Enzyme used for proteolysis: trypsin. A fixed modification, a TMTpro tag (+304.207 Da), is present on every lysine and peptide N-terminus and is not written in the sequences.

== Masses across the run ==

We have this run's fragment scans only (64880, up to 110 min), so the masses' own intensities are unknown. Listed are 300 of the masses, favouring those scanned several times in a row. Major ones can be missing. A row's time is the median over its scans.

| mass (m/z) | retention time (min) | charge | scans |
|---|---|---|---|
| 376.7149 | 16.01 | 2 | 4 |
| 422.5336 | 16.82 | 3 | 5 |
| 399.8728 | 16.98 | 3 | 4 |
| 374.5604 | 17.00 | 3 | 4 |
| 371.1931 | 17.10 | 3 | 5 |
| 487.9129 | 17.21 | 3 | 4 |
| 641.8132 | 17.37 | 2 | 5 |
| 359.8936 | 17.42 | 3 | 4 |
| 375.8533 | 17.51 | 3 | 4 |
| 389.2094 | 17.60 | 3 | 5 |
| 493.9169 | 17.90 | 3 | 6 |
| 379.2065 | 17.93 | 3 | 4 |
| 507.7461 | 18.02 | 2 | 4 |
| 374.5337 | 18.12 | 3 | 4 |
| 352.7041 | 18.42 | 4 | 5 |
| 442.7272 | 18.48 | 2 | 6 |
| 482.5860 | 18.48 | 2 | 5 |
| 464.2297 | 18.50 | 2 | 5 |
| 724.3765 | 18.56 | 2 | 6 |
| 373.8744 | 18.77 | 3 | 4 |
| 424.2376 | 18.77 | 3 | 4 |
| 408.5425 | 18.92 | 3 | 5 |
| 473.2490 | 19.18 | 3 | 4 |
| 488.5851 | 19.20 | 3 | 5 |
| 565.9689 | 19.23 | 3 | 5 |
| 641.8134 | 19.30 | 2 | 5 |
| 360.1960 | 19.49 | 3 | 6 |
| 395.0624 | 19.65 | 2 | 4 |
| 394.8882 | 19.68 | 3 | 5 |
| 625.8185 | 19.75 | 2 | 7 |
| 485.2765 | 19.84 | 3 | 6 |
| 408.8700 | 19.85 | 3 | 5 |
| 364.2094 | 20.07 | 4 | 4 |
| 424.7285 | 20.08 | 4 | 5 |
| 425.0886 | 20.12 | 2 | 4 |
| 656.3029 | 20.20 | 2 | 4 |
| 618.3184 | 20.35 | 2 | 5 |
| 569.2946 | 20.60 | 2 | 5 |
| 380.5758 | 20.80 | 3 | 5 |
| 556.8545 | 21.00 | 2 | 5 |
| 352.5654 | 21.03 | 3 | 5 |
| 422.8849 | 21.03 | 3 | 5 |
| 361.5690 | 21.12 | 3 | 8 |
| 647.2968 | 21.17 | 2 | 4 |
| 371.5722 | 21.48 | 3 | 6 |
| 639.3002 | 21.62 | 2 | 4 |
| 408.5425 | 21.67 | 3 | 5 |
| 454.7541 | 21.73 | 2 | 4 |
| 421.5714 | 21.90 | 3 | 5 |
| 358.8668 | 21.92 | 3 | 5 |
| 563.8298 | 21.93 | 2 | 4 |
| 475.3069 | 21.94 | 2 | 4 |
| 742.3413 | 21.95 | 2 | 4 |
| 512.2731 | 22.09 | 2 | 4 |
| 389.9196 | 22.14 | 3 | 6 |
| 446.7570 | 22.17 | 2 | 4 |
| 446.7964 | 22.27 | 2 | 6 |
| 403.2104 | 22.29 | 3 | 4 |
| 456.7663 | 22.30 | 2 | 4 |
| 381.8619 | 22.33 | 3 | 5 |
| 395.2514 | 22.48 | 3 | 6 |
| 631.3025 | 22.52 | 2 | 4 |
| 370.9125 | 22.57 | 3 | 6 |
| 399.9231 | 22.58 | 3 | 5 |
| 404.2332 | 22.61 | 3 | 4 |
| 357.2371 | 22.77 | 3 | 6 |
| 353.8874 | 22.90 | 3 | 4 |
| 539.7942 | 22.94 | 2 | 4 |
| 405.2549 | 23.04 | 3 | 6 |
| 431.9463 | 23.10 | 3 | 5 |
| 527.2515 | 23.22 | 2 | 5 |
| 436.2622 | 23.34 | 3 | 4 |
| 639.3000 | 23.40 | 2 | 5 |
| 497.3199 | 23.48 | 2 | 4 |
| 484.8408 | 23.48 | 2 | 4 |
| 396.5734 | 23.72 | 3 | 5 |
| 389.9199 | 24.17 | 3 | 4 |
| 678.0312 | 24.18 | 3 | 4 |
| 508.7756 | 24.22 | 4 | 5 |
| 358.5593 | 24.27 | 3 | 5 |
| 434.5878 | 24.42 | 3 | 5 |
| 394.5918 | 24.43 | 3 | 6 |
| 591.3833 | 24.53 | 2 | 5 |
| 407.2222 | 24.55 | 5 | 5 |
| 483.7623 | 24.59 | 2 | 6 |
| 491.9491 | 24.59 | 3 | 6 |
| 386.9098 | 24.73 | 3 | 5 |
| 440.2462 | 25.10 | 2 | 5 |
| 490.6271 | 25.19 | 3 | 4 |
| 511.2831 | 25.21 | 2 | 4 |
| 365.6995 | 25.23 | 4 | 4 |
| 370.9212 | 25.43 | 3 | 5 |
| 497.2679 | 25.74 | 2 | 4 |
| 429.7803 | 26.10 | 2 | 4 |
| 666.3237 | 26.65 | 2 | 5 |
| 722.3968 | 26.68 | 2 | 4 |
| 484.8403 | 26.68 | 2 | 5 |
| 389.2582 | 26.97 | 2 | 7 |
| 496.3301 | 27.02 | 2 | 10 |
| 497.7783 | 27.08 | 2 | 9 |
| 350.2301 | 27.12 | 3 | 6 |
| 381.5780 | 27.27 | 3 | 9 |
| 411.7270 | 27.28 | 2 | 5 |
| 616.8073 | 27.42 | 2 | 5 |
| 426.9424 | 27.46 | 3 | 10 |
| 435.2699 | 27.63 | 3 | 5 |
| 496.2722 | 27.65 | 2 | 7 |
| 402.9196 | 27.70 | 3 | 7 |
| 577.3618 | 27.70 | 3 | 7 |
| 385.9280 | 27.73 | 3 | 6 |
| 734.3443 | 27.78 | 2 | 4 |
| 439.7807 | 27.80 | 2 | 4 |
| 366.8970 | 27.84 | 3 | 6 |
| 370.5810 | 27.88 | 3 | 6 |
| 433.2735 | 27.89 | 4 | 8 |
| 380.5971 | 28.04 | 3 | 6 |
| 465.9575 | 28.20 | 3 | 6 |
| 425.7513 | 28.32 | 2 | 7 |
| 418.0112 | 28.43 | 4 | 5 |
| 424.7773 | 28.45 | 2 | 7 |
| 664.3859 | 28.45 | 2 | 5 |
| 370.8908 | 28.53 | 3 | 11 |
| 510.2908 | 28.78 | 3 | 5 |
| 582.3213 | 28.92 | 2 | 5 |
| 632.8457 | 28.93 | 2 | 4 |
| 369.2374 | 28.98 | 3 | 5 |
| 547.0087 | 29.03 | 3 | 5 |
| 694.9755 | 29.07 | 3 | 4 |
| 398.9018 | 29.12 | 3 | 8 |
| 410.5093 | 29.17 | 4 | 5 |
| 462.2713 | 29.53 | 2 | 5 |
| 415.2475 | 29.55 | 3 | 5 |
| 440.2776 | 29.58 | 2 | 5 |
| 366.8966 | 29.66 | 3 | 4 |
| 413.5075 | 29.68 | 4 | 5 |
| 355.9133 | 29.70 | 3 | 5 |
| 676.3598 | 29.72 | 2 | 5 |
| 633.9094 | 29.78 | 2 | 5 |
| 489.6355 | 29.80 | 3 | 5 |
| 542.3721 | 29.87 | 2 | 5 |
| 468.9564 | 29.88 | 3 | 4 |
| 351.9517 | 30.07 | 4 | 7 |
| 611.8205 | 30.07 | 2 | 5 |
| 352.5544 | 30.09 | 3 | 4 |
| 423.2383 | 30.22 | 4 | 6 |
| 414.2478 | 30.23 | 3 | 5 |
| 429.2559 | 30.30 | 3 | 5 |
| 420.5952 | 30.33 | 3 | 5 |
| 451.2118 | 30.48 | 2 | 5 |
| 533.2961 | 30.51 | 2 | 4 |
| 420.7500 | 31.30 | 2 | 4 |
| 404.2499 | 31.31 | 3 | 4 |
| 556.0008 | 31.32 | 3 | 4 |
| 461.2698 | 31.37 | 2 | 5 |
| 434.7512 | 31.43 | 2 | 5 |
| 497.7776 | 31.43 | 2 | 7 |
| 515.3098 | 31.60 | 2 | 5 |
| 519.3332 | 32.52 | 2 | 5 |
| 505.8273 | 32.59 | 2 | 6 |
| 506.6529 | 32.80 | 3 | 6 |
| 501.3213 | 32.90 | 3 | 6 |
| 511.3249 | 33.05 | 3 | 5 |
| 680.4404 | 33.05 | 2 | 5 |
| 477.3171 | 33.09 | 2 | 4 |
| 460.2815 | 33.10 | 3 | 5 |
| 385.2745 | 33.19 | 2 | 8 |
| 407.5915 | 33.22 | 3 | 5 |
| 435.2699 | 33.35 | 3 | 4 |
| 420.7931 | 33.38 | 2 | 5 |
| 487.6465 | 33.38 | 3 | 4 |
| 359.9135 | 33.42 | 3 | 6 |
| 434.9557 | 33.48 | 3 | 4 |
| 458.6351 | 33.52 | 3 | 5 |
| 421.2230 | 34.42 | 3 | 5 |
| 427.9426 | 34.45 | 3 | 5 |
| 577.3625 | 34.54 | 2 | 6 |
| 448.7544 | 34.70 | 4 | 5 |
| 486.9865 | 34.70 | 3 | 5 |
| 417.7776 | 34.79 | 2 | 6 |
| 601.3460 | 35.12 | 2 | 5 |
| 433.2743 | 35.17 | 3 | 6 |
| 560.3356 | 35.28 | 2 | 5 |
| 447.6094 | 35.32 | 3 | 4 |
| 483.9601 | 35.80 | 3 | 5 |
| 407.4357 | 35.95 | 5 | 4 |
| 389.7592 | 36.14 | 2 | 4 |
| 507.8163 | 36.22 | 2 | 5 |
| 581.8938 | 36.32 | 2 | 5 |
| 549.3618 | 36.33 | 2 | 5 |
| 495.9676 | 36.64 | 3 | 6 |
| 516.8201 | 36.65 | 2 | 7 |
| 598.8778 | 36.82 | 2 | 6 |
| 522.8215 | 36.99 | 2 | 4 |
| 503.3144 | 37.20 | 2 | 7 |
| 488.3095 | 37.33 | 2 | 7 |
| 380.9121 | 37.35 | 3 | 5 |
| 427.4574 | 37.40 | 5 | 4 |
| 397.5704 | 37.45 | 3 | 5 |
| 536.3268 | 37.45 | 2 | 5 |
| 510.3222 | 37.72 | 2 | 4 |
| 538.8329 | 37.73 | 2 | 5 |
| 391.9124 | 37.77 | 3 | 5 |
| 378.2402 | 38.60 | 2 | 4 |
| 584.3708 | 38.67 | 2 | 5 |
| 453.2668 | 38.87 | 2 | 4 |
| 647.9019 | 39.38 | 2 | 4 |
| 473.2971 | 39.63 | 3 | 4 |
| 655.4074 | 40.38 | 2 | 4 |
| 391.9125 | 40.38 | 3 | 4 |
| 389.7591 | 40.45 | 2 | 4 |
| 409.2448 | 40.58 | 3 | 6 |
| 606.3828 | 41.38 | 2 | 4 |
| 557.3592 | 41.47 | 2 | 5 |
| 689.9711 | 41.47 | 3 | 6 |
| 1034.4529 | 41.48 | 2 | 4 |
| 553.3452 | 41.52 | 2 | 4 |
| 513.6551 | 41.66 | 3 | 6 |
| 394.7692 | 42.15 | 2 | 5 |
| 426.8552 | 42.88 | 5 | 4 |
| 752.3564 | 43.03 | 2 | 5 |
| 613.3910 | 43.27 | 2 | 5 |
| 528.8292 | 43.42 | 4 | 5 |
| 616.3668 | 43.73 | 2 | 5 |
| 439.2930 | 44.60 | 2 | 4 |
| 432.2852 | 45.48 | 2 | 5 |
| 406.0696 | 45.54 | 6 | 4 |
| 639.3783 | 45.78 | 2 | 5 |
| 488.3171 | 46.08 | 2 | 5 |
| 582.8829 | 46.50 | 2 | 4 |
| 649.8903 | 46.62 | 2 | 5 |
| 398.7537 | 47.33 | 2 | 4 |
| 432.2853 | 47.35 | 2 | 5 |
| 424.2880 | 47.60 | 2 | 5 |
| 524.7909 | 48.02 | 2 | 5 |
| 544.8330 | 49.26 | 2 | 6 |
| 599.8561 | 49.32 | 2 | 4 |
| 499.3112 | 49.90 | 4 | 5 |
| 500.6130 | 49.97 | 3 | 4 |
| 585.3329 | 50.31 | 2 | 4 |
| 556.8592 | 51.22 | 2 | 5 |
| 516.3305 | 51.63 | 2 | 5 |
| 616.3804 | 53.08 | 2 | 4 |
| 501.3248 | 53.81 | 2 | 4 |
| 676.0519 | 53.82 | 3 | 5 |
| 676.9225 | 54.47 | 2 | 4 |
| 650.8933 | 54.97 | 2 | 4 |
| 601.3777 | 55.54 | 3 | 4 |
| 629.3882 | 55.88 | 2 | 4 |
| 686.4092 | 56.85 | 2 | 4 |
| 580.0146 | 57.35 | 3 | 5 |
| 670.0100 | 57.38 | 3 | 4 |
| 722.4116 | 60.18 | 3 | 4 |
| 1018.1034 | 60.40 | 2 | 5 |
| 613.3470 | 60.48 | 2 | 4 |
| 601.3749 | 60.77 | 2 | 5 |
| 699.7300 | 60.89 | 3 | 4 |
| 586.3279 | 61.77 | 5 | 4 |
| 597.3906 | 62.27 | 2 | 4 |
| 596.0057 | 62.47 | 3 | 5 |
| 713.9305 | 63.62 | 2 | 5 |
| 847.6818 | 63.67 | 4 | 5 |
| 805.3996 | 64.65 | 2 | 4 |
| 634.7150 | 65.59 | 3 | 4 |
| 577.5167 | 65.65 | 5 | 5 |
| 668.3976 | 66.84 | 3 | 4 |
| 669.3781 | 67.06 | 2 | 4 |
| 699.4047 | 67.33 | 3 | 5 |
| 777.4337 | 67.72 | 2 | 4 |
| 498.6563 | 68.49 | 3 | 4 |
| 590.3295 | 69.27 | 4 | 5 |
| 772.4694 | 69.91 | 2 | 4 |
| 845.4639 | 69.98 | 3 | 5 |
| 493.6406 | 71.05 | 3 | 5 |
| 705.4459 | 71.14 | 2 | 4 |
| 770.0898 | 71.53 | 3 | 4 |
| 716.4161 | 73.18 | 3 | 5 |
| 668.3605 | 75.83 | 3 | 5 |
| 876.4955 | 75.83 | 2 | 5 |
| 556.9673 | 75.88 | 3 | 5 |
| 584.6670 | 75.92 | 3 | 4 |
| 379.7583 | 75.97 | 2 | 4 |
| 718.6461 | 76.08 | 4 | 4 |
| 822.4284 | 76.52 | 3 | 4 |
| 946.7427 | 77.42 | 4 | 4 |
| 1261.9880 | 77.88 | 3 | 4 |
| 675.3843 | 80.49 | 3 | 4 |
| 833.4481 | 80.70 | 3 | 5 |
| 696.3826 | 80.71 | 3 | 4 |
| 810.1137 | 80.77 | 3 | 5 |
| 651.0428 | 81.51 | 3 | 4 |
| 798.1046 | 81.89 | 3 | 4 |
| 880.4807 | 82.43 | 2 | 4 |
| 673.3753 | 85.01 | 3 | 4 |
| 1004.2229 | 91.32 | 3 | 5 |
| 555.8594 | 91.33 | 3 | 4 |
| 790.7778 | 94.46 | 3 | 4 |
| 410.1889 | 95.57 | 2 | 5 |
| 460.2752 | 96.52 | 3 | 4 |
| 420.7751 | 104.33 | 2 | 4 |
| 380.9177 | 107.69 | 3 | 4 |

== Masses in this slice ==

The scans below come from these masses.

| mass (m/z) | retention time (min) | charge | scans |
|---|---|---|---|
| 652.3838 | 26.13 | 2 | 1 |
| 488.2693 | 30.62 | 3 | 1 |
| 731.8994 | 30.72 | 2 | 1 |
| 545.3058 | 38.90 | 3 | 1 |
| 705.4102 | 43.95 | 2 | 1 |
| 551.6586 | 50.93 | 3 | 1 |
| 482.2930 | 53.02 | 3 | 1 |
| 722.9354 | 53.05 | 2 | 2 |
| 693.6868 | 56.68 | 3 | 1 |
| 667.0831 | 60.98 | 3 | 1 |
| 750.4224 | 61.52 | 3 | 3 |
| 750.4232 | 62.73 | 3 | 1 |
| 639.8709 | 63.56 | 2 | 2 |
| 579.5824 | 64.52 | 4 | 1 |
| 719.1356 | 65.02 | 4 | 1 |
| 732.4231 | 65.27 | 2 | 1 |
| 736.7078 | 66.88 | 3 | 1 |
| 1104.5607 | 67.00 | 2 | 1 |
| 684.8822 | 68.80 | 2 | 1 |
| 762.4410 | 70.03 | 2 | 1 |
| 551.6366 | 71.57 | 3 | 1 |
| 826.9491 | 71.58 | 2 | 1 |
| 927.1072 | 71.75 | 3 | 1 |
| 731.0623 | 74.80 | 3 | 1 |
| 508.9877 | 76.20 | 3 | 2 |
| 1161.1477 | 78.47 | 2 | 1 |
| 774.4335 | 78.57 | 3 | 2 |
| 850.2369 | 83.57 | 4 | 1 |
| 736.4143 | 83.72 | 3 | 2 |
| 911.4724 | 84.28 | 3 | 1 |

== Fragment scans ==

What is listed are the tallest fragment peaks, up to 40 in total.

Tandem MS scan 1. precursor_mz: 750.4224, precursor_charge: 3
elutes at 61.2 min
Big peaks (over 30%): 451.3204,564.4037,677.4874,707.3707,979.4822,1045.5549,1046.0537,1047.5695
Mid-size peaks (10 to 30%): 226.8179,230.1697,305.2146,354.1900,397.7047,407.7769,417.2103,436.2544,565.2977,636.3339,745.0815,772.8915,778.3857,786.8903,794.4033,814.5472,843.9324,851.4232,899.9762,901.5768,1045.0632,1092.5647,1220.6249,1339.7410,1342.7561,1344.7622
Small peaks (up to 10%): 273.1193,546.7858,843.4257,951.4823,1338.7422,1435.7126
Proposed peptides:
1. MQ(deam)AASGQLQQSHLLK, probability 99%
Ions assigned: {"y1": 451.3204, "y2": 564.4037, "y3": 677.4874, "y4": 814.5472, "y4^2": 407.7769, "y5": 901.5768, "b1": 436.2544, "b2": 565.2977, "b3": 636.3339, "b4": 707.3707, "b5": 794.4033, "b6": 851.4232, "b7": 979.4822, "b8": 1092.5647, "b9": 1220.6249, "b11": 1435.7126, "b12^2": 786.8903, "b13^2": 843.4257, "b14^2": 899.9762, "a7": 951.4823, "int. SGQ": 273.1193, "whole tag": 305.2146, "b13^2 M+1": 843.9324}

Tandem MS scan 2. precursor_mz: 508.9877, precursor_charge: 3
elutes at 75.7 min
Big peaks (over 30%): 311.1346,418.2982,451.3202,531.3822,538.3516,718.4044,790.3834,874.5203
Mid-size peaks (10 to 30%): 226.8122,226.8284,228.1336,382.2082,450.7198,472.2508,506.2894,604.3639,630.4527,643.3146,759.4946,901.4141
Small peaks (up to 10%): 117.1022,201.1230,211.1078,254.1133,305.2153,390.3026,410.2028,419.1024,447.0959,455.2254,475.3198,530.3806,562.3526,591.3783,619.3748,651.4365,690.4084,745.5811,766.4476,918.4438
Proposed peptides:
1. LLVEDISK, probability 99%
Ions assigned: {"y1": 451.3202, "y2": 538.3516, "y3": 651.4365, "b1": 418.2982, "b2": 531.3822, "b3": 630.4527, "b4": 759.4946, "b5": 874.5203, "a1": 390.3026, "whole tag": 305.2153}

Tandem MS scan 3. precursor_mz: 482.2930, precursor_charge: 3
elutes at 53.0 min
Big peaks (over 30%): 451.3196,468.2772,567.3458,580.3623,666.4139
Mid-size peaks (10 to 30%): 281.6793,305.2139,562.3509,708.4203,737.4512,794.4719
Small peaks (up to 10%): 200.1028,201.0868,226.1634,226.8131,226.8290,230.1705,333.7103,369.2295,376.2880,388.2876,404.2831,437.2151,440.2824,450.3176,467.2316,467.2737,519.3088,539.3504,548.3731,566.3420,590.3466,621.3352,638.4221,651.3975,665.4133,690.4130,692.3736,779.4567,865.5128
Proposed peptides:
1. YVVAGAEK, probability 99%
Ions assigned: {"y1": 451.3196, "y1^2": 226.1634, "y2": 580.3623, "y3": 651.3975, "y4": 708.4203, "y5": 779.4567, "b1": 468.2772, "b2": 567.3458, "b3": 666.4139, "b4": 737.4512, "b5": 794.4719, "b6": 865.5128, "y2-H2O": 562.3509, "y2-H2O^2": 281.6793, "y4-H2O": 690.4130, "a1": 440.2824, "a2": 539.3504, "a3": 638.4221, "int. AGA": 200.1028, "int. AE": 201.0868, "whole tag": 305.2139}

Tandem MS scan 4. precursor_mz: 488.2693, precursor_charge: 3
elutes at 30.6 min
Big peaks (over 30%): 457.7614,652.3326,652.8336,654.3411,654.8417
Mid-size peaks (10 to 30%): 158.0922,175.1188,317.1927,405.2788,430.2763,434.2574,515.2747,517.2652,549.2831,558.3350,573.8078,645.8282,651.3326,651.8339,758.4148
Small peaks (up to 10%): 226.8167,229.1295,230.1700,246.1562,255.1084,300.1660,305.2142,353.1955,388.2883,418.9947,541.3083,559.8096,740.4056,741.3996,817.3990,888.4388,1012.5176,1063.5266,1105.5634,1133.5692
Proposed peptides:
1. EDREAQLAAR, probability 99%
Ions assigned: {"y1": 175.1188, "y2": 246.1562, "y3": 317.1927, "y4": 430.2763, "y5": 558.3350, "y7": 758.4148, "y8^2": 457.7614, "y9^2": 515.2747, "b1": 434.2574, "b2": 549.2831, "b3^2": 353.1955, "b6^2": 517.2652, "b7^2": 573.8078, "y1-NH3": 158.0922, "y2-NH3": 229.1295, "y3-NH3": 300.1660, "y5-NH3": 541.3083, "y7-H2O": 740.4056, "y9-NH3": 1012.5176, "b4-NH3": 817.3990, "b5-NH3": 888.4388, "whole tag": 305.2142}

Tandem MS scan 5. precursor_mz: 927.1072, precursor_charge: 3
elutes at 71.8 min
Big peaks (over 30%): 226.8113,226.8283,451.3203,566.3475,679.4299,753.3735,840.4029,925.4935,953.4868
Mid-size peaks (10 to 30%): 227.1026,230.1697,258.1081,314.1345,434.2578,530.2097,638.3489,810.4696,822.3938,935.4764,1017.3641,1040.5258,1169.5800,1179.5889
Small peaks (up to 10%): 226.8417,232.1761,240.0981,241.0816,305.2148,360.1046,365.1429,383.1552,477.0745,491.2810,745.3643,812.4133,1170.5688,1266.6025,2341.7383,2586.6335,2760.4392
Proposed peptides:
1. EGFDSLPESSEQEDDMLDK, probability 99%
Ions assigned: {"y1": 451.3203, "y2": 566.3475, "y3": 679.4299, "y4": 810.4696, "y5": 925.4935, "y6": 1040.5258, "y7": 1169.5800, "b1": 434.2578, "b2": 491.2810, "b3": 638.3489, "b4": 753.3735, "b5": 840.4029, "b6": 953.4868, "b8": 1179.5889, "b9": 1266.6025, "b5-H2O": 822.3938, "b6-H2O": 935.4764, "a5": 812.4133, "int. PE": 227.1026, "int. EQ-H2O": 240.0981, "int. EQ": 258.1081, "int. PES": 314.1345, "int. EDD": 360.1046, "int. PESSE": 530.2097, "whole tag": 305.2148}

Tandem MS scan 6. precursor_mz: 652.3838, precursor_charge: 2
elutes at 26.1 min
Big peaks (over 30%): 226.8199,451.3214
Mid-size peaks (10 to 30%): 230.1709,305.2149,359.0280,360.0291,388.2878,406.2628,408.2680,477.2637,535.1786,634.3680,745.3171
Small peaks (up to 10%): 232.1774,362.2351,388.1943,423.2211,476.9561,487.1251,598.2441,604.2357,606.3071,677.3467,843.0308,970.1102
Proposed peptides: not identified

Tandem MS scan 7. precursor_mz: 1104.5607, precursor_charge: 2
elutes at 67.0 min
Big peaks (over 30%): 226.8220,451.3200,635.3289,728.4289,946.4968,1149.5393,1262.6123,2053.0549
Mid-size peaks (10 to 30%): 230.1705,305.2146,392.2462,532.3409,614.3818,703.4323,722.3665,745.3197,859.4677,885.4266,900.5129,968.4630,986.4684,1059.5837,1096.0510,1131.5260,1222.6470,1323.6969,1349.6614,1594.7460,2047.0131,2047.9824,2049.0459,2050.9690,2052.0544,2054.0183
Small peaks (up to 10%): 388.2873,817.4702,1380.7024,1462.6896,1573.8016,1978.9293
Proposed peptides:
1. SQDSYTYISMNYK, probability 99%
Ions assigned: {"y1": 451.3200, "y2": 614.3818, "y3": 728.4289, "y4": 859.4677, "y5": 946.4968, "y6": 1059.5837, "y7": 1222.6470, "y8": 1323.6969, "y10": 1573.8016, "b1": 392.2462, "b3": 635.3289, "b4": 722.3665, "b5": 885.4266, "b6": 986.4684, "b7": 1149.5393, "b8": 1262.6123, "b9": 1349.6614, "b11": 1594.7460, "b6-H2O": 968.4630, "b7-H2O": 1131.5260, "b10-H2O": 1462.6896, "precursor-NH3^2": 1096.0510, "whole tag": 305.2146}

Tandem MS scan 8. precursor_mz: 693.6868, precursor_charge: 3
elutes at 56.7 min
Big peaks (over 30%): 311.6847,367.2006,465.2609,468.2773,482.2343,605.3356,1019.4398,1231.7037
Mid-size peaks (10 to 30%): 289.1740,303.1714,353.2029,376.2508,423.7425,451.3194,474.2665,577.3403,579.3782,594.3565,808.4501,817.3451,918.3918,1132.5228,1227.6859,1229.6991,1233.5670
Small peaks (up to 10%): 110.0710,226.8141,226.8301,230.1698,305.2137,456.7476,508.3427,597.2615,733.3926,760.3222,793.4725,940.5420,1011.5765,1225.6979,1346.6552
Proposed peptides:
1. YHQLTLTTGYDGSYR, probability 99%
Ions assigned: {"y4": 482.2343, "y5": 597.2615, "y6": 760.3222, "y7": 817.3451, "y8": 918.3918, "y9": 1019.4398, "y10": 1132.5228, "y11": 1233.5670, "y12": 1346.6552, "b1": 468.2773, "b2": 605.3356, "b2^2": 303.1714, "b3": 733.3926, "b3^2": 367.2006, "b4^2": 423.7425, "b5^2": 474.2665, "b5-H2O^2": 465.2609, "a2": 577.3403, "Imm-H": 110.0710, "whole tag": 305.2137}

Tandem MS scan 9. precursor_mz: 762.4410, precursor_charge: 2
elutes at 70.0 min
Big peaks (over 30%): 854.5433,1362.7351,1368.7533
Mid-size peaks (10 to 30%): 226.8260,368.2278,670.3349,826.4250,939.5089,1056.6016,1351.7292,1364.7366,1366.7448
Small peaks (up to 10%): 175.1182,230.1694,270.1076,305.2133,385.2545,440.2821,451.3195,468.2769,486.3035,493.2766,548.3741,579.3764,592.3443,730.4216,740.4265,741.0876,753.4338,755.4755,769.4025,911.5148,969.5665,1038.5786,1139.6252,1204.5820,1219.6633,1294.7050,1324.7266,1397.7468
Proposed peptides:
1. YSDVGLVTPLR, probability 99%
Ions assigned: {"y1": 175.1182, "y3": 385.2545, "y4": 486.3035, "y7": 755.4755, "y8": 854.5433, "y9": 969.5665, "y10": 1056.6016, "b1": 468.2769, "b3": 670.3349, "b4": 769.4025, "b5": 826.4250, "b6": 939.5089, "b7": 1038.5786, "b8": 1139.6252, "y3-NH3": 368.2278, "a1": 440.2821, "a6": 911.5148, "precursor-H2O^2": 753.4338, "whole tag": 305.2133}

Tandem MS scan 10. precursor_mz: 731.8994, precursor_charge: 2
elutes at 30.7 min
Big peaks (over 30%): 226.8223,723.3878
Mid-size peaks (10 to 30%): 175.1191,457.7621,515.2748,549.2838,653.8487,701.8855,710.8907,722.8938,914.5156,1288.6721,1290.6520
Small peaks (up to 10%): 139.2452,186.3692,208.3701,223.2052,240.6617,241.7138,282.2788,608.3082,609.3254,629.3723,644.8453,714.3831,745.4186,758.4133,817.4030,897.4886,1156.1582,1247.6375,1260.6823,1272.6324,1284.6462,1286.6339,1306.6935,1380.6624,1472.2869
Same neutral mass as scan 4, at another charge and at about the same time. Recurring here: scan 4's b2, y1, y7, y8^2 and y9^2.
Proposed peptides:
1. EDREAQLAAR, probability 99%
Ions assigned: {"y1": 175.1191, "y6": 629.3723, "y7": 758.4133, "y8": 914.5156, "y8^2": 457.7621, "y9^2": 515.2748, "b2": 549.2838, "b8^2": 609.3254, "b9": 1288.6721, "b9^2": 644.8453, "y8-NH3": 897.4886, "b4-NH3": 817.4030, "a9": 1260.6823, "precursor-H2O^2": 722.8938, "precursor-NH3^2": 723.3878}

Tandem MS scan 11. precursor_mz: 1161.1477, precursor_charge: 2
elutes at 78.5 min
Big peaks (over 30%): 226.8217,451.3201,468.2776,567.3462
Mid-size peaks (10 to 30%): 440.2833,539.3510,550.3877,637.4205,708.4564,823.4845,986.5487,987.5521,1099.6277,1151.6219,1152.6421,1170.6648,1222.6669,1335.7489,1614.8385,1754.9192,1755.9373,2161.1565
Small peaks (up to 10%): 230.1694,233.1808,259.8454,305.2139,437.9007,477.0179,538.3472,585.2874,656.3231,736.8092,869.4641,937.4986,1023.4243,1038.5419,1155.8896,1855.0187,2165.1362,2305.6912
Proposed peptides:
1. YVPSGETLAIYDASVK, probability 99%
Ions assigned: {"y1": 451.3201, "y2": 550.3877, "y3": 637.4205, "y4": 708.4564, "y5": 823.4845, "y6": 986.5487, "y7": 1099.6277, "y8": 1170.6648, "b1": 468.2776, "b2": 567.3462, "b6": 937.4986, "b7": 1038.5419, "b8": 1151.6219, "b9": 1222.6669, "b10": 1335.7489, "y14-NH3^2": 869.4641, "a1": 440.2833, "a2": 539.3510, "precursor-NH3^2": 1152.6421, "int. PSGETL": 585.2874, "whole tag": 305.2139}

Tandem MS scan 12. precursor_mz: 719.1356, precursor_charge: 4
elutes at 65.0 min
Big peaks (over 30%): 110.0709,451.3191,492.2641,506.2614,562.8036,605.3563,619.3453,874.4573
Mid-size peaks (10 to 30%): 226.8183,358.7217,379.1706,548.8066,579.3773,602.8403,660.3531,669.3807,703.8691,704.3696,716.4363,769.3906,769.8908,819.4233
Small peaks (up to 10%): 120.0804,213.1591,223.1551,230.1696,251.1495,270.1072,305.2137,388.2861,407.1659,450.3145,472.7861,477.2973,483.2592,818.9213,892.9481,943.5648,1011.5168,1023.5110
Proposed peptides:
1. TAQPGDHILVMSN(deam)GGFGGIHQK, probability 98%
Ions assigned: {"y1": 451.3191, "y2": 579.3773, "y3": 716.4363, "y3^2": 358.7217, "y6": 943.5648, "y9^2": 602.8403, "y10^2": 660.3531, "y11^2": 703.8691, "y12^2": 769.3906, "y13^2": 818.9213, "b2": 477.2973, "b3": 605.3563, "b6": 874.4573, "b7": 1011.5168, "b7^2": 506.2614, "b8^2": 562.8036, "b9^2": 619.3453, "int. LV": 213.1591, "int. HI-CO": 223.1551, "int. HI": 251.1495, "int. PGD": 270.1072, "int. PGDH": 407.1659, "Imm-H": 110.0709, "Imm-F": 120.0804, "whole tag": 305.2137, "y11^2 M+1": 704.3696, "y12^2 M+1": 769.8908, "y13^2 M+1": 819.4233}

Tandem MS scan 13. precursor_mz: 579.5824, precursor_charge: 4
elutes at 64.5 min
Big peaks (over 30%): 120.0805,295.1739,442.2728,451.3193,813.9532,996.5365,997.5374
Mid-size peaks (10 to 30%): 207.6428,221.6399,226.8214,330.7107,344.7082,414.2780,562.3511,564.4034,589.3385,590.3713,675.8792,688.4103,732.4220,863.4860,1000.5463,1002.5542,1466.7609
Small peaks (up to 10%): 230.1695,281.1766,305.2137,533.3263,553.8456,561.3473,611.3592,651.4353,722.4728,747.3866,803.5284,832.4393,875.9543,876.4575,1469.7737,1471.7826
Proposed peptides:
1. HFVYLEDREVASIK isolated at M+1, probability 99%
Ions assigned: {"y1": 451.3193, "y2": 564.4034, "y3": 651.4353, "y4": 722.4728, "y7^2": 553.8456, "y8^2": 611.3592, "y9^2": 675.8792, "y10^2": 732.4220, "y11^2": 813.9532, "y12^2": 863.4860, "b1": 442.2728, "b1^2": 221.6399, "b2": 589.3385, "b2^2": 295.1739, "b3": 688.4103, "b3^2": 344.7082, "b9^2": 747.3866, "b11^2": 832.4393, "b12^2": 875.9543, "y5-H2O": 803.5284, "a1": 414.2780, "a2": 561.3473, "Imm-F": 120.0805, "whole tag": 305.2137, "a2 M+1": 562.3511, "b12^2 M+1": 876.4575}

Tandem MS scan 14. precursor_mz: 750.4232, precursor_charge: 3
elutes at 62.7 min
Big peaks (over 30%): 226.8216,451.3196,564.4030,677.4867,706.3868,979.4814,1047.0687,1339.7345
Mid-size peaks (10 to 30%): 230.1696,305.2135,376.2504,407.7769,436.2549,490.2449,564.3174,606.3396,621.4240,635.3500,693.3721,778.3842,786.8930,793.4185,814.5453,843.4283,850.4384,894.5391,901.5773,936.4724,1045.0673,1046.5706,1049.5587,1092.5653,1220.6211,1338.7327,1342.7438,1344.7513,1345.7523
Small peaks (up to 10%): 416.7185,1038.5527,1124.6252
Same precursor as scan 1, but 2 min later. A modification may sit on another residue here, which would move the fragments between the two sites. Shared peaks include scan 1's b12^2, b13^2, y1, y2, y3, y4, y4^2 and y5.
Proposed peptides:
1. MQAASGQ(deam)LQQSHLLK, probability 99%
Ions assigned: {"y1": 451.3196, "y2": 564.4030, "y3": 677.4867, "y4": 814.5453, "y4^2": 407.7769, "y5": 901.5773, "b1": 436.2549, "b2": 564.3174, "b3": 635.3500, "b4": 706.3868, "b5": 793.4185, "b6": 850.4384, "b7": 979.4814, "b8": 1092.5653, "b9": 1220.6211, "b12^2": 786.8930, "b13^2": 843.4283, "b12-NH3^2": 778.3842, "whole tag": 305.2135}

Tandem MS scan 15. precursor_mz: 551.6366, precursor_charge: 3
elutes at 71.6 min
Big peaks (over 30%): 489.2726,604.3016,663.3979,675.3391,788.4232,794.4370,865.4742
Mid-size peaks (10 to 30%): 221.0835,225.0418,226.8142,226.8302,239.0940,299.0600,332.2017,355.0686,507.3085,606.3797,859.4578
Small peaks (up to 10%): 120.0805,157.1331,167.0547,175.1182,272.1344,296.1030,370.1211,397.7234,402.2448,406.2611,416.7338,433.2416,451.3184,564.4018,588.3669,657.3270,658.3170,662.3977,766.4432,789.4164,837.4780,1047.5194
Proposed peptides:
1. TTVGMALADSLNR, probability 99%
Ions assigned: {"y1": 175.1182, "y3": 402.2448, "y4": 489.2726, "y5": 604.3016, "y6": 675.3391, "y7": 788.4232, "y8": 859.4578, "y10": 1047.5194, "b1": 406.2611, "b2": 507.3085, "b3": 606.3797, "b4": 663.3979, "b5": 794.4370, "b6": 865.4742, "y2-NH3": 272.1344, "y6-H2O": 657.3270, "y6-NH3": 658.3170, "b3-H2O": 588.3669, "a5": 766.4432, "a6": 837.4780}

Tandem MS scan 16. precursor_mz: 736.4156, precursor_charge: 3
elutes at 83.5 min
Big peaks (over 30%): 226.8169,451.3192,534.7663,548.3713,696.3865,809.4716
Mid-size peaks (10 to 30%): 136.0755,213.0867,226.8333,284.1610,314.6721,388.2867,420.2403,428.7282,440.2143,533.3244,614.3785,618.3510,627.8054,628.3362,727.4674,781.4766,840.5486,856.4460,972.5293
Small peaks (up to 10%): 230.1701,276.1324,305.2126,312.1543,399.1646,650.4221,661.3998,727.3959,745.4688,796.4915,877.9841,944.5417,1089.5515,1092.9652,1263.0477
Proposed peptides:
1. DAHVEPDWILIYK, probability 99%
Ions assigned: {"y1": 451.3192, "y2": 614.3785, "y3": 727.4674, "y4": 840.5486, "b1": 420.2403, "b3": 628.3362, "b3^2": 314.6721, "b5": 856.4460, "b5^2": 428.7282, "b7^2": 534.7663, "b8^2": 627.8054, "int. PDW": 399.1646, "Imm-Y": 136.0755, "whole tag": 305.2126}

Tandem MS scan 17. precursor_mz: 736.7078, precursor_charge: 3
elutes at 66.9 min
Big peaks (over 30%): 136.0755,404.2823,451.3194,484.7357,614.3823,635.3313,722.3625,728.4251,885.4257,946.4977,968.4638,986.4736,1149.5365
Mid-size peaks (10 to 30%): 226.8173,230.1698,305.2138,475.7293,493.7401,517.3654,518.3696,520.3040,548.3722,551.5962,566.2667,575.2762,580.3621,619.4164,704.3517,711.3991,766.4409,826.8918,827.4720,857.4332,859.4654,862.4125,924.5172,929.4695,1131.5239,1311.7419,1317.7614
Same neutral mass as scan 7, at another charge and at about the same time. Recurring here: scan 7's b5, b6, b7, y1, y2, y3, y4 and y5.
Proposed peptides:
1. SQDSYTYISMNYK, probability 99%
Ions assigned: {"y1": 451.3194, "y2": 614.3823, "y3": 728.4251, "y4": 859.4654, "y5": 946.4977, "b2": 520.3040, "b3": 635.3313, "b4": 722.3625, "b5": 885.4257, "b6": 986.4736, "b7": 1149.5365, "y3-NH3": 711.3991, "y5-NH3": 929.4695, "b4-H2O": 704.3517, "b6-H2O": 968.4638, "b7-H2O": 1131.5239, "a5": 857.4332, "Imm-Y": 136.0755, "whole tag": 305.2138}

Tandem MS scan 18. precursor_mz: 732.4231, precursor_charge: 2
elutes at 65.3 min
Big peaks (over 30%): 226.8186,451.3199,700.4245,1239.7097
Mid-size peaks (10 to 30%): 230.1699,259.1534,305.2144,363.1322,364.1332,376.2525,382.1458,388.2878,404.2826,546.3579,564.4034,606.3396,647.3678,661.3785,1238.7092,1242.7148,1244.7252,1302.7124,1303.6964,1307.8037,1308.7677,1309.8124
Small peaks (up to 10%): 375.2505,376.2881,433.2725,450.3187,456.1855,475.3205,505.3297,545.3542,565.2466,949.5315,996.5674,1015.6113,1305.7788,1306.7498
Proposed peptides:
1. VSDM(ox)FLK, probability 99%
Ions assigned: {"y1": 451.3199, "y2": 564.4034, "b1": 404.2826, "b3": 606.3396, "y6-CH4SO": 996.5674, "b6-CH4SO": 949.5315, "a1": 376.2881, "precursor-CH4SO^2": 700.4245, "whole tag": 305.2144}

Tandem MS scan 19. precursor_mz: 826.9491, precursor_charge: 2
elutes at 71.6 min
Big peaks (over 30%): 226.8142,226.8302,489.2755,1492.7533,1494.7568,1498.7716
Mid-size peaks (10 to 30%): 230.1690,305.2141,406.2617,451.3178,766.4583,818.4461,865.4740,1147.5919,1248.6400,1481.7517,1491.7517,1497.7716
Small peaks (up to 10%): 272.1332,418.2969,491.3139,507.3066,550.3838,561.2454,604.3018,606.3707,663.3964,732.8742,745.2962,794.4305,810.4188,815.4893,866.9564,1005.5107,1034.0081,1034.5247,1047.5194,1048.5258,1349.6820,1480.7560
Same neutral mass as scan 15, in a different charge state and at about the same time. Recurring here: scan 15's b2, b3, b4, b5, b6, y4, y5 and y10.
Proposed peptides:
1. TTVGMALADSLNR, probability 99%
Ions assigned: {"y4": 489.2755, "y5": 604.3018, "y10": 1047.5194, "b1": 406.2617, "b2": 507.3066, "b3": 606.3707, "b4": 663.3964, "b5": 794.4305, "b6": 865.4740, "y2-NH3": 272.1332, "whole tag": 305.2141, "y10 M+1": 1048.5258}

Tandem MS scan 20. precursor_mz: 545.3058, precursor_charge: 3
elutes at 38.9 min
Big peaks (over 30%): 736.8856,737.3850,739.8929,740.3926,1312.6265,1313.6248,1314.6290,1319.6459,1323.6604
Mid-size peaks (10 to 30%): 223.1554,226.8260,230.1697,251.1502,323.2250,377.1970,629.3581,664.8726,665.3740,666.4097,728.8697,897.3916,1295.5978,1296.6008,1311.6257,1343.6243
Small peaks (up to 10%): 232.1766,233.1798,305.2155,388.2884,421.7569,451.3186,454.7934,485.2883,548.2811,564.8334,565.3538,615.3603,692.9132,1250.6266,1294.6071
Proposed peptides:
1. KGNYGEAMR, probability 90%
Ions assigned: {"y3": 377.1970, "y8": 897.3916, "b3^2": 454.7934, "b5^2": 564.8334, "b6^2": 629.3581, "b7^2": 664.8726, "whole tag": 305.2155, "b7^2 M+1": 665.3740}

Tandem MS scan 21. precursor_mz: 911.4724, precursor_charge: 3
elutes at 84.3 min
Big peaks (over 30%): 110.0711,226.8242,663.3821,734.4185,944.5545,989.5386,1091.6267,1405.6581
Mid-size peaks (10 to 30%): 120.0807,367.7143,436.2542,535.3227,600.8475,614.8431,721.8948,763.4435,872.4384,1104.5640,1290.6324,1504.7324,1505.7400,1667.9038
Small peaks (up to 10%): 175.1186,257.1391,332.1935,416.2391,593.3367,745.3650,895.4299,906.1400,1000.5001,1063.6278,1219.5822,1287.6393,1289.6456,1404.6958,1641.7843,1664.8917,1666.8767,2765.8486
Proposed peptides:
1. MVQAPIFHVN(deam)ADDPEAVAFVTR, probability 99%
Ions assigned: {"y1": 175.1186, "y5": 593.3367, "y7": 763.4435, "y9": 989.5386, "y10": 1104.5640, "y11": 1219.5822, "y12": 1290.6324, "y13": 1405.6581, "y14": 1504.7324, "y15": 1641.7843, "b1": 436.2542, "b2": 535.3227, "b3": 663.3821, "b4": 734.4185, "b6": 944.5545, "b7": 1091.6267, "b8^2": 614.8431, "b10^2": 721.8948, "b13^2": 872.4384, "a7": 1063.6278, "Imm-H": 110.0711, "Imm-F": 120.0807, "y14 M+1": 1505.7400}

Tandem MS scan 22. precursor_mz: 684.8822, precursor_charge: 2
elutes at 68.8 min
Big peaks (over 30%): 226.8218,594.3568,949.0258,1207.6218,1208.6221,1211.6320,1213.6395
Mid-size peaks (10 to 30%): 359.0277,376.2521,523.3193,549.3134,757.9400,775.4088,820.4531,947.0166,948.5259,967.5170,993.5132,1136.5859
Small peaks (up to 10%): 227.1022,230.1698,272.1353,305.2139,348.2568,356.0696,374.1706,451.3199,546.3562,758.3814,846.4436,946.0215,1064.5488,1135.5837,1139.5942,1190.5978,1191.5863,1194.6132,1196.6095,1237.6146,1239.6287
Proposed peptides:
1. AFAPEFINR, probability 99%
Ions assigned: {"y4": 549.3134, "y6": 775.4088, "y7": 846.4436, "y8": 993.5132, "b1": 376.2521, "b2": 523.3193, "b3": 594.3568, "b5": 820.4531, "b6": 967.5170, "y2-NH3": 272.1353, "y6-NH3": 758.3814, "a1": 348.2568, "int. PEF": 374.1706, "whole tag": 305.2139}

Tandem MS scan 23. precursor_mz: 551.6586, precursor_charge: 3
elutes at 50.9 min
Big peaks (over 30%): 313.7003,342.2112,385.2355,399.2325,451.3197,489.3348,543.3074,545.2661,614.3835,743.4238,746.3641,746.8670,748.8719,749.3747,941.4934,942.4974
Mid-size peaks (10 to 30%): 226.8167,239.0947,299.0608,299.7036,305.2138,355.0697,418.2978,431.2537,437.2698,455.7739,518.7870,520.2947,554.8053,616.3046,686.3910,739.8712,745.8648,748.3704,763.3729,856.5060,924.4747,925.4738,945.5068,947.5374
Proposed peptides:
1. LAHGNLEYK, probability 99%
Ions assigned: {"y1": 451.3197, "y2": 614.3835, "y3": 743.4238, "y4": 856.5060, "b1": 418.2978, "b2": 489.3348, "b3^2": 313.7003, "b4^2": 342.2112, "b5^2": 399.2325, "b6^2": 455.7739, "b7^2": 520.2947, "whole tag": 305.2138}

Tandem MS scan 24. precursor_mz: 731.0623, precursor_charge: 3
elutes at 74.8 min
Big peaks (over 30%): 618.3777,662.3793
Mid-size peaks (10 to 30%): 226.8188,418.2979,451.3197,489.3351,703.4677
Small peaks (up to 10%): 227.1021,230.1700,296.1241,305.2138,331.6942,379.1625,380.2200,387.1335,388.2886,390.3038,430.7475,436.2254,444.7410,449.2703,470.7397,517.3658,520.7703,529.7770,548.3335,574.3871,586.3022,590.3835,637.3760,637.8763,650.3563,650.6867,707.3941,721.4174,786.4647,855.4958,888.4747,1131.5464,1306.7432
Proposed peptides:
1. LM(ox)PPQFSLGNDGYK, probability 60%
Ions assigned: {"y1": 451.3197, "b1": 418.2979, "b3": 662.3793, "y6-NH3^2": 470.7397, "a1": 390.3038, "whole tag": 305.2138}

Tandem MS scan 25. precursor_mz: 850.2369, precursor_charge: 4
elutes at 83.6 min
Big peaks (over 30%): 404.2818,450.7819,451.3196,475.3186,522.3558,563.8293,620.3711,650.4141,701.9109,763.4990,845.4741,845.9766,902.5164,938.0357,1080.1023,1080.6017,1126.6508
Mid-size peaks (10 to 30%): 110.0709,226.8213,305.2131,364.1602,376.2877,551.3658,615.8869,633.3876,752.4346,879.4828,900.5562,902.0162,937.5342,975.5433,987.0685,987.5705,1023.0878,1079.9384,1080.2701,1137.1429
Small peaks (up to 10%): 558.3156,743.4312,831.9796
Proposed peptides:
1. VAPPKEGDTWLAVADLPEHLQAK, probability 99%
Ions assigned: {"y1": 451.3196, "y2": 522.3558, "y3": 650.4141, "y4": 763.4990, "y5": 900.5562, "y5^2": 450.7819, "y7": 1126.6508, "y7^2": 563.8293, "y8^2": 620.3711, "b1": 404.2818, "b2": 475.3186, "b5^2": 551.3658, "b6^2": 615.8869, "b8^2": 701.9109, "b9^2": 752.4346, "b10^2": 845.4741, "b11^2": 902.0162, "b12^2": 937.5342, "b13^2": 987.0685, "b15^2": 1080.1023, "y3-NH3": 633.3876, "b9-H2O^2": 743.4312, "a1": 376.2877, "precursor-NH3^4": 845.9766, "int. PEH": 364.1602, "Imm-H": 110.0709, "whole tag": 305.2131, "b11^2 M+1": 902.5164, "b12^2 M+1": 938.0357, "b13^2 M+1": 987.5705, "b15^2 M+1": 1080.6017}

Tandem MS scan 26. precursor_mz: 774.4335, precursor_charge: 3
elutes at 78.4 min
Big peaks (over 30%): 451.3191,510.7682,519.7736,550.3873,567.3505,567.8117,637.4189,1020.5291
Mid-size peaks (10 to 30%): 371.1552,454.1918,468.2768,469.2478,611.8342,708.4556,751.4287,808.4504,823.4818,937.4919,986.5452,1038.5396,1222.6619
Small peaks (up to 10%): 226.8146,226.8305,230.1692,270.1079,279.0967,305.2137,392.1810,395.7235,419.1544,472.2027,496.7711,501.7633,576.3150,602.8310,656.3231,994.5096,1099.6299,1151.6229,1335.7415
Same neutral mass as scan 11, at another charge and at about the same time. Recurring here: that scan's b10, y1, y2, y3, y4, y5, y6 and y7.
Proposed peptides:
1. YVPSGETLAIYDASVK, probability 99%
Ions assigned: {"y1": 451.3191, "y2": 550.3873, "y3": 637.4189, "y4": 708.4556, "y5": 823.4818, "y6": 986.5452, "y7": 1099.6299, "b1": 468.2768, "b2": 567.3505, "b4": 751.4287, "b5": 808.4504, "b6": 937.4919, "b7": 1038.5396, "b8": 1151.6229, "b9": 1222.6619, "b10": 1335.7415, "b7-H2O": 1020.5291, "int. YD": 279.0967, "int. PSGE": 371.1552, "int. IYD": 392.1810, "int. PSGET": 472.2027, "whole tag": 305.2137}

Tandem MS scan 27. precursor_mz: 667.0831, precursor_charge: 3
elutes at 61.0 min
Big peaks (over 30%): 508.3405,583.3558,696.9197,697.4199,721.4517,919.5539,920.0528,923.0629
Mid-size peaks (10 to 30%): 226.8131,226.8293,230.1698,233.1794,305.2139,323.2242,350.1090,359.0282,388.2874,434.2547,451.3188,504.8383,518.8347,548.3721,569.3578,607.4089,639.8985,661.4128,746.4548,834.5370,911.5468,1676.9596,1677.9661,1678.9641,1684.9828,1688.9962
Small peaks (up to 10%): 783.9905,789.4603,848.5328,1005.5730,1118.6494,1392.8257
Proposed peptides:
1. EKGLEINVGK, probability 99%
Ions assigned: {"y1": 451.3188, "y2": 508.3405, "y3": 607.4089, "y4": 721.4517, "y5": 834.5370, "b1": 434.2547, "b4^2": 518.8347, "b5^2": 583.3558, "b6^2": 639.8985, "b7": 1392.8257, "b7^2": 696.9197, "b8^2": 746.4548, "precursor-NH3^3": 661.4128, "whole tag": 305.2139, "b7^2 M+1": 697.4199}

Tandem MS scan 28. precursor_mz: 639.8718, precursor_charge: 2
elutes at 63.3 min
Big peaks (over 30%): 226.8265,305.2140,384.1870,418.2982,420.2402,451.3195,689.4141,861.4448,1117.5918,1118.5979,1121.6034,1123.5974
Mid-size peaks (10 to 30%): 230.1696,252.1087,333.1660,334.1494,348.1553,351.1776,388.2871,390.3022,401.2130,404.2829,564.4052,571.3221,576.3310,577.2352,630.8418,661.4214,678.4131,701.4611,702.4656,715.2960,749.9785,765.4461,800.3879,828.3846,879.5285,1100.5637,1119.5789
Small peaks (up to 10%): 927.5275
Proposed peptides:
1. LPYSIPER, probability 95%
Ions assigned: {"y3": 401.2130, "y7": 861.4448, "b1": 418.2982, "b3": 678.4131, "b4": 765.4461, "y3-NH3": 384.1870, "a1": 390.3022, "int. PYS": 348.1553, "whole tag": 305.2140}

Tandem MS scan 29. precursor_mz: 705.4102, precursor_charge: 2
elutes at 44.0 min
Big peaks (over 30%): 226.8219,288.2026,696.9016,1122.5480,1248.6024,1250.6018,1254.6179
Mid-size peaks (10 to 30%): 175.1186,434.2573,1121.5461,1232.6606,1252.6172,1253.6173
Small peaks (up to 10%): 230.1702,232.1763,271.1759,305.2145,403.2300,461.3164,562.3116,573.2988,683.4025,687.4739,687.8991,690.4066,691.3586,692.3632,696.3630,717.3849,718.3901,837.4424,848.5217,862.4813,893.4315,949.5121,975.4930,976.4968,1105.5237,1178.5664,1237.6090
Proposed peptides: no peptide assigned

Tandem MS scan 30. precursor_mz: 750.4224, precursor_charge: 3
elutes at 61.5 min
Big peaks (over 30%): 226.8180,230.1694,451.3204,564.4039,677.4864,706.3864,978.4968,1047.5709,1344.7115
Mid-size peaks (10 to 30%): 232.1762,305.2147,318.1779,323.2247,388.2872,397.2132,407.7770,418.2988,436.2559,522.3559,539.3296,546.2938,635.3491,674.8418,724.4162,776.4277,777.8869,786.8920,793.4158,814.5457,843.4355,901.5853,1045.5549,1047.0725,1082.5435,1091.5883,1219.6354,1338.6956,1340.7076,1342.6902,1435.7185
Same precursor as scan 1 and at about the same time. A modification may sit on another residue here, which would move the fragments between the two sites. The peaks in common include scan 1's b12^2, b13^2, y1, y2, y3, y4, y4^2 and y5.
Proposed peptides:
1. MQAASGQLQQ(deam)SHLLK, probability 80%
2. MQAASGQLQ(deam)QSHLLK, probability 15%
Ions assigned (best match): {"y1": 451.3204, "y2": 564.4039, "y3": 677.4864, "y4": 814.5457, "y4^2": 407.7770, "y5": 901.5853, "b1": 436.2559, "b3": 635.3491, "b4": 706.3864, "b5": 793.4158, "b7": 978.4968, "b8": 1091.5883, "b9": 1219.6354, "b11": 1435.7185, "b12^2": 786.8920, "b13^2": 843.4355, "b12-H2O^2": 777.8869, "whole tag": 305.2147}

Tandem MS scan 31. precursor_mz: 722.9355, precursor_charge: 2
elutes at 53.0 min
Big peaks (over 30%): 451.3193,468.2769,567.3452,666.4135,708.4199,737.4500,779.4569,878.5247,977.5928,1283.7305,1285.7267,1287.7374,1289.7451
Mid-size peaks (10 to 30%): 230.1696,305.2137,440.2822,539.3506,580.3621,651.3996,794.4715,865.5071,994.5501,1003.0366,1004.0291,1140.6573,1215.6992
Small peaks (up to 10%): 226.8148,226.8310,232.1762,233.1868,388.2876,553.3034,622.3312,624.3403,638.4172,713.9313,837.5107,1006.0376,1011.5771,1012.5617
The same neutral mass as scan 3, at another charge and at about the same time. Shared peaks include scan 3's b4, b5, b6, y1, y2, y3, y4 and y5.
Proposed peptides:
1. YVVAGAEK, probability 99%
Ions assigned: {"y1": 451.3193, "y2": 580.3621, "y3": 651.3996, "y4": 708.4199, "y5": 779.4569, "y6": 878.5247, "y7": 977.5928, "b1": 468.2769, "b2": 567.3452, "b3": 666.4135, "b4": 737.4500, "b5": 794.4715, "b6": 865.5071, "b7": 994.5501, "a1": 440.2822, "a2": 539.3506, "a3": 638.4172, "a6": 837.5107, "precursor-H2O^2": 713.9313, "whole tag": 305.2137}

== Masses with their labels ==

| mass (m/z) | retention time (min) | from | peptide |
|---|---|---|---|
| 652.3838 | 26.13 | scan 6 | unlabelled |
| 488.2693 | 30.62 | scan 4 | EDREAQLAAR |
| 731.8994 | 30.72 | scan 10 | EDREAQLAAR |
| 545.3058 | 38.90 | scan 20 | KGNYGEAMR |
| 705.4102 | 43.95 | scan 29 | unlabelled |
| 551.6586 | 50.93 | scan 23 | LAHGNLEYK |
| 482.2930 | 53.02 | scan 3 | YVVAGAEK |
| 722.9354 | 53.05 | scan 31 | YVVAGAEK |
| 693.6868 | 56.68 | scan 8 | YHQLTLTTGYDGSYR |
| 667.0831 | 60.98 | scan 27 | EKGLEINVGK |
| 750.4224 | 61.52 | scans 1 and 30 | MQ(deam)AASGQLQQSHLLK |
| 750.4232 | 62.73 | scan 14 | MQAASGQ(deam)LQQSHLLK |
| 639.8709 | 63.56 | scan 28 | LPYSIPER |
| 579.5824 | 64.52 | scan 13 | HFVYLEDREVASIK isolated at M+1 |
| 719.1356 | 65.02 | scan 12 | TAQPGDHILVMSN(deam)GGFGGIHQK |
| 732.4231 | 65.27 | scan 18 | VSDM(ox)FLK |
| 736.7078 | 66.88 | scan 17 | SQDSYTYISMNYK |
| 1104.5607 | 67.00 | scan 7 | SQDSYTYISMNYK |
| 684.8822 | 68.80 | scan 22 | AFAPEFINR |
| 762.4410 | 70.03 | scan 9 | YSDVGLVTPLR |
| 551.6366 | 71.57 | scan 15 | TTVGMALADSLNR |
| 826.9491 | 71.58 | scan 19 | TTVGMALADSLNR |
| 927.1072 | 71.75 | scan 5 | EGFDSLPESSEQEDDMLDK |
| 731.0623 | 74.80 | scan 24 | LM(ox)PPQFSLGNDGYK (uncertain) |
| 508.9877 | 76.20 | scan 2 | LLVEDISK |
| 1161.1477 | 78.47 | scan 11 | YVPSGETLAIYDASVK |
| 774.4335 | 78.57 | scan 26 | YVPSGETLAIYDASVK |
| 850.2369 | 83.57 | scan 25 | VAPPKEGDTWLAVADLPEHLQAK |
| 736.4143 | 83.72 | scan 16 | DAHVEPDWILIYK |
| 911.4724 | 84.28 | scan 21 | MVQAPIFHVN(deam)ADDPEAVAFVTR |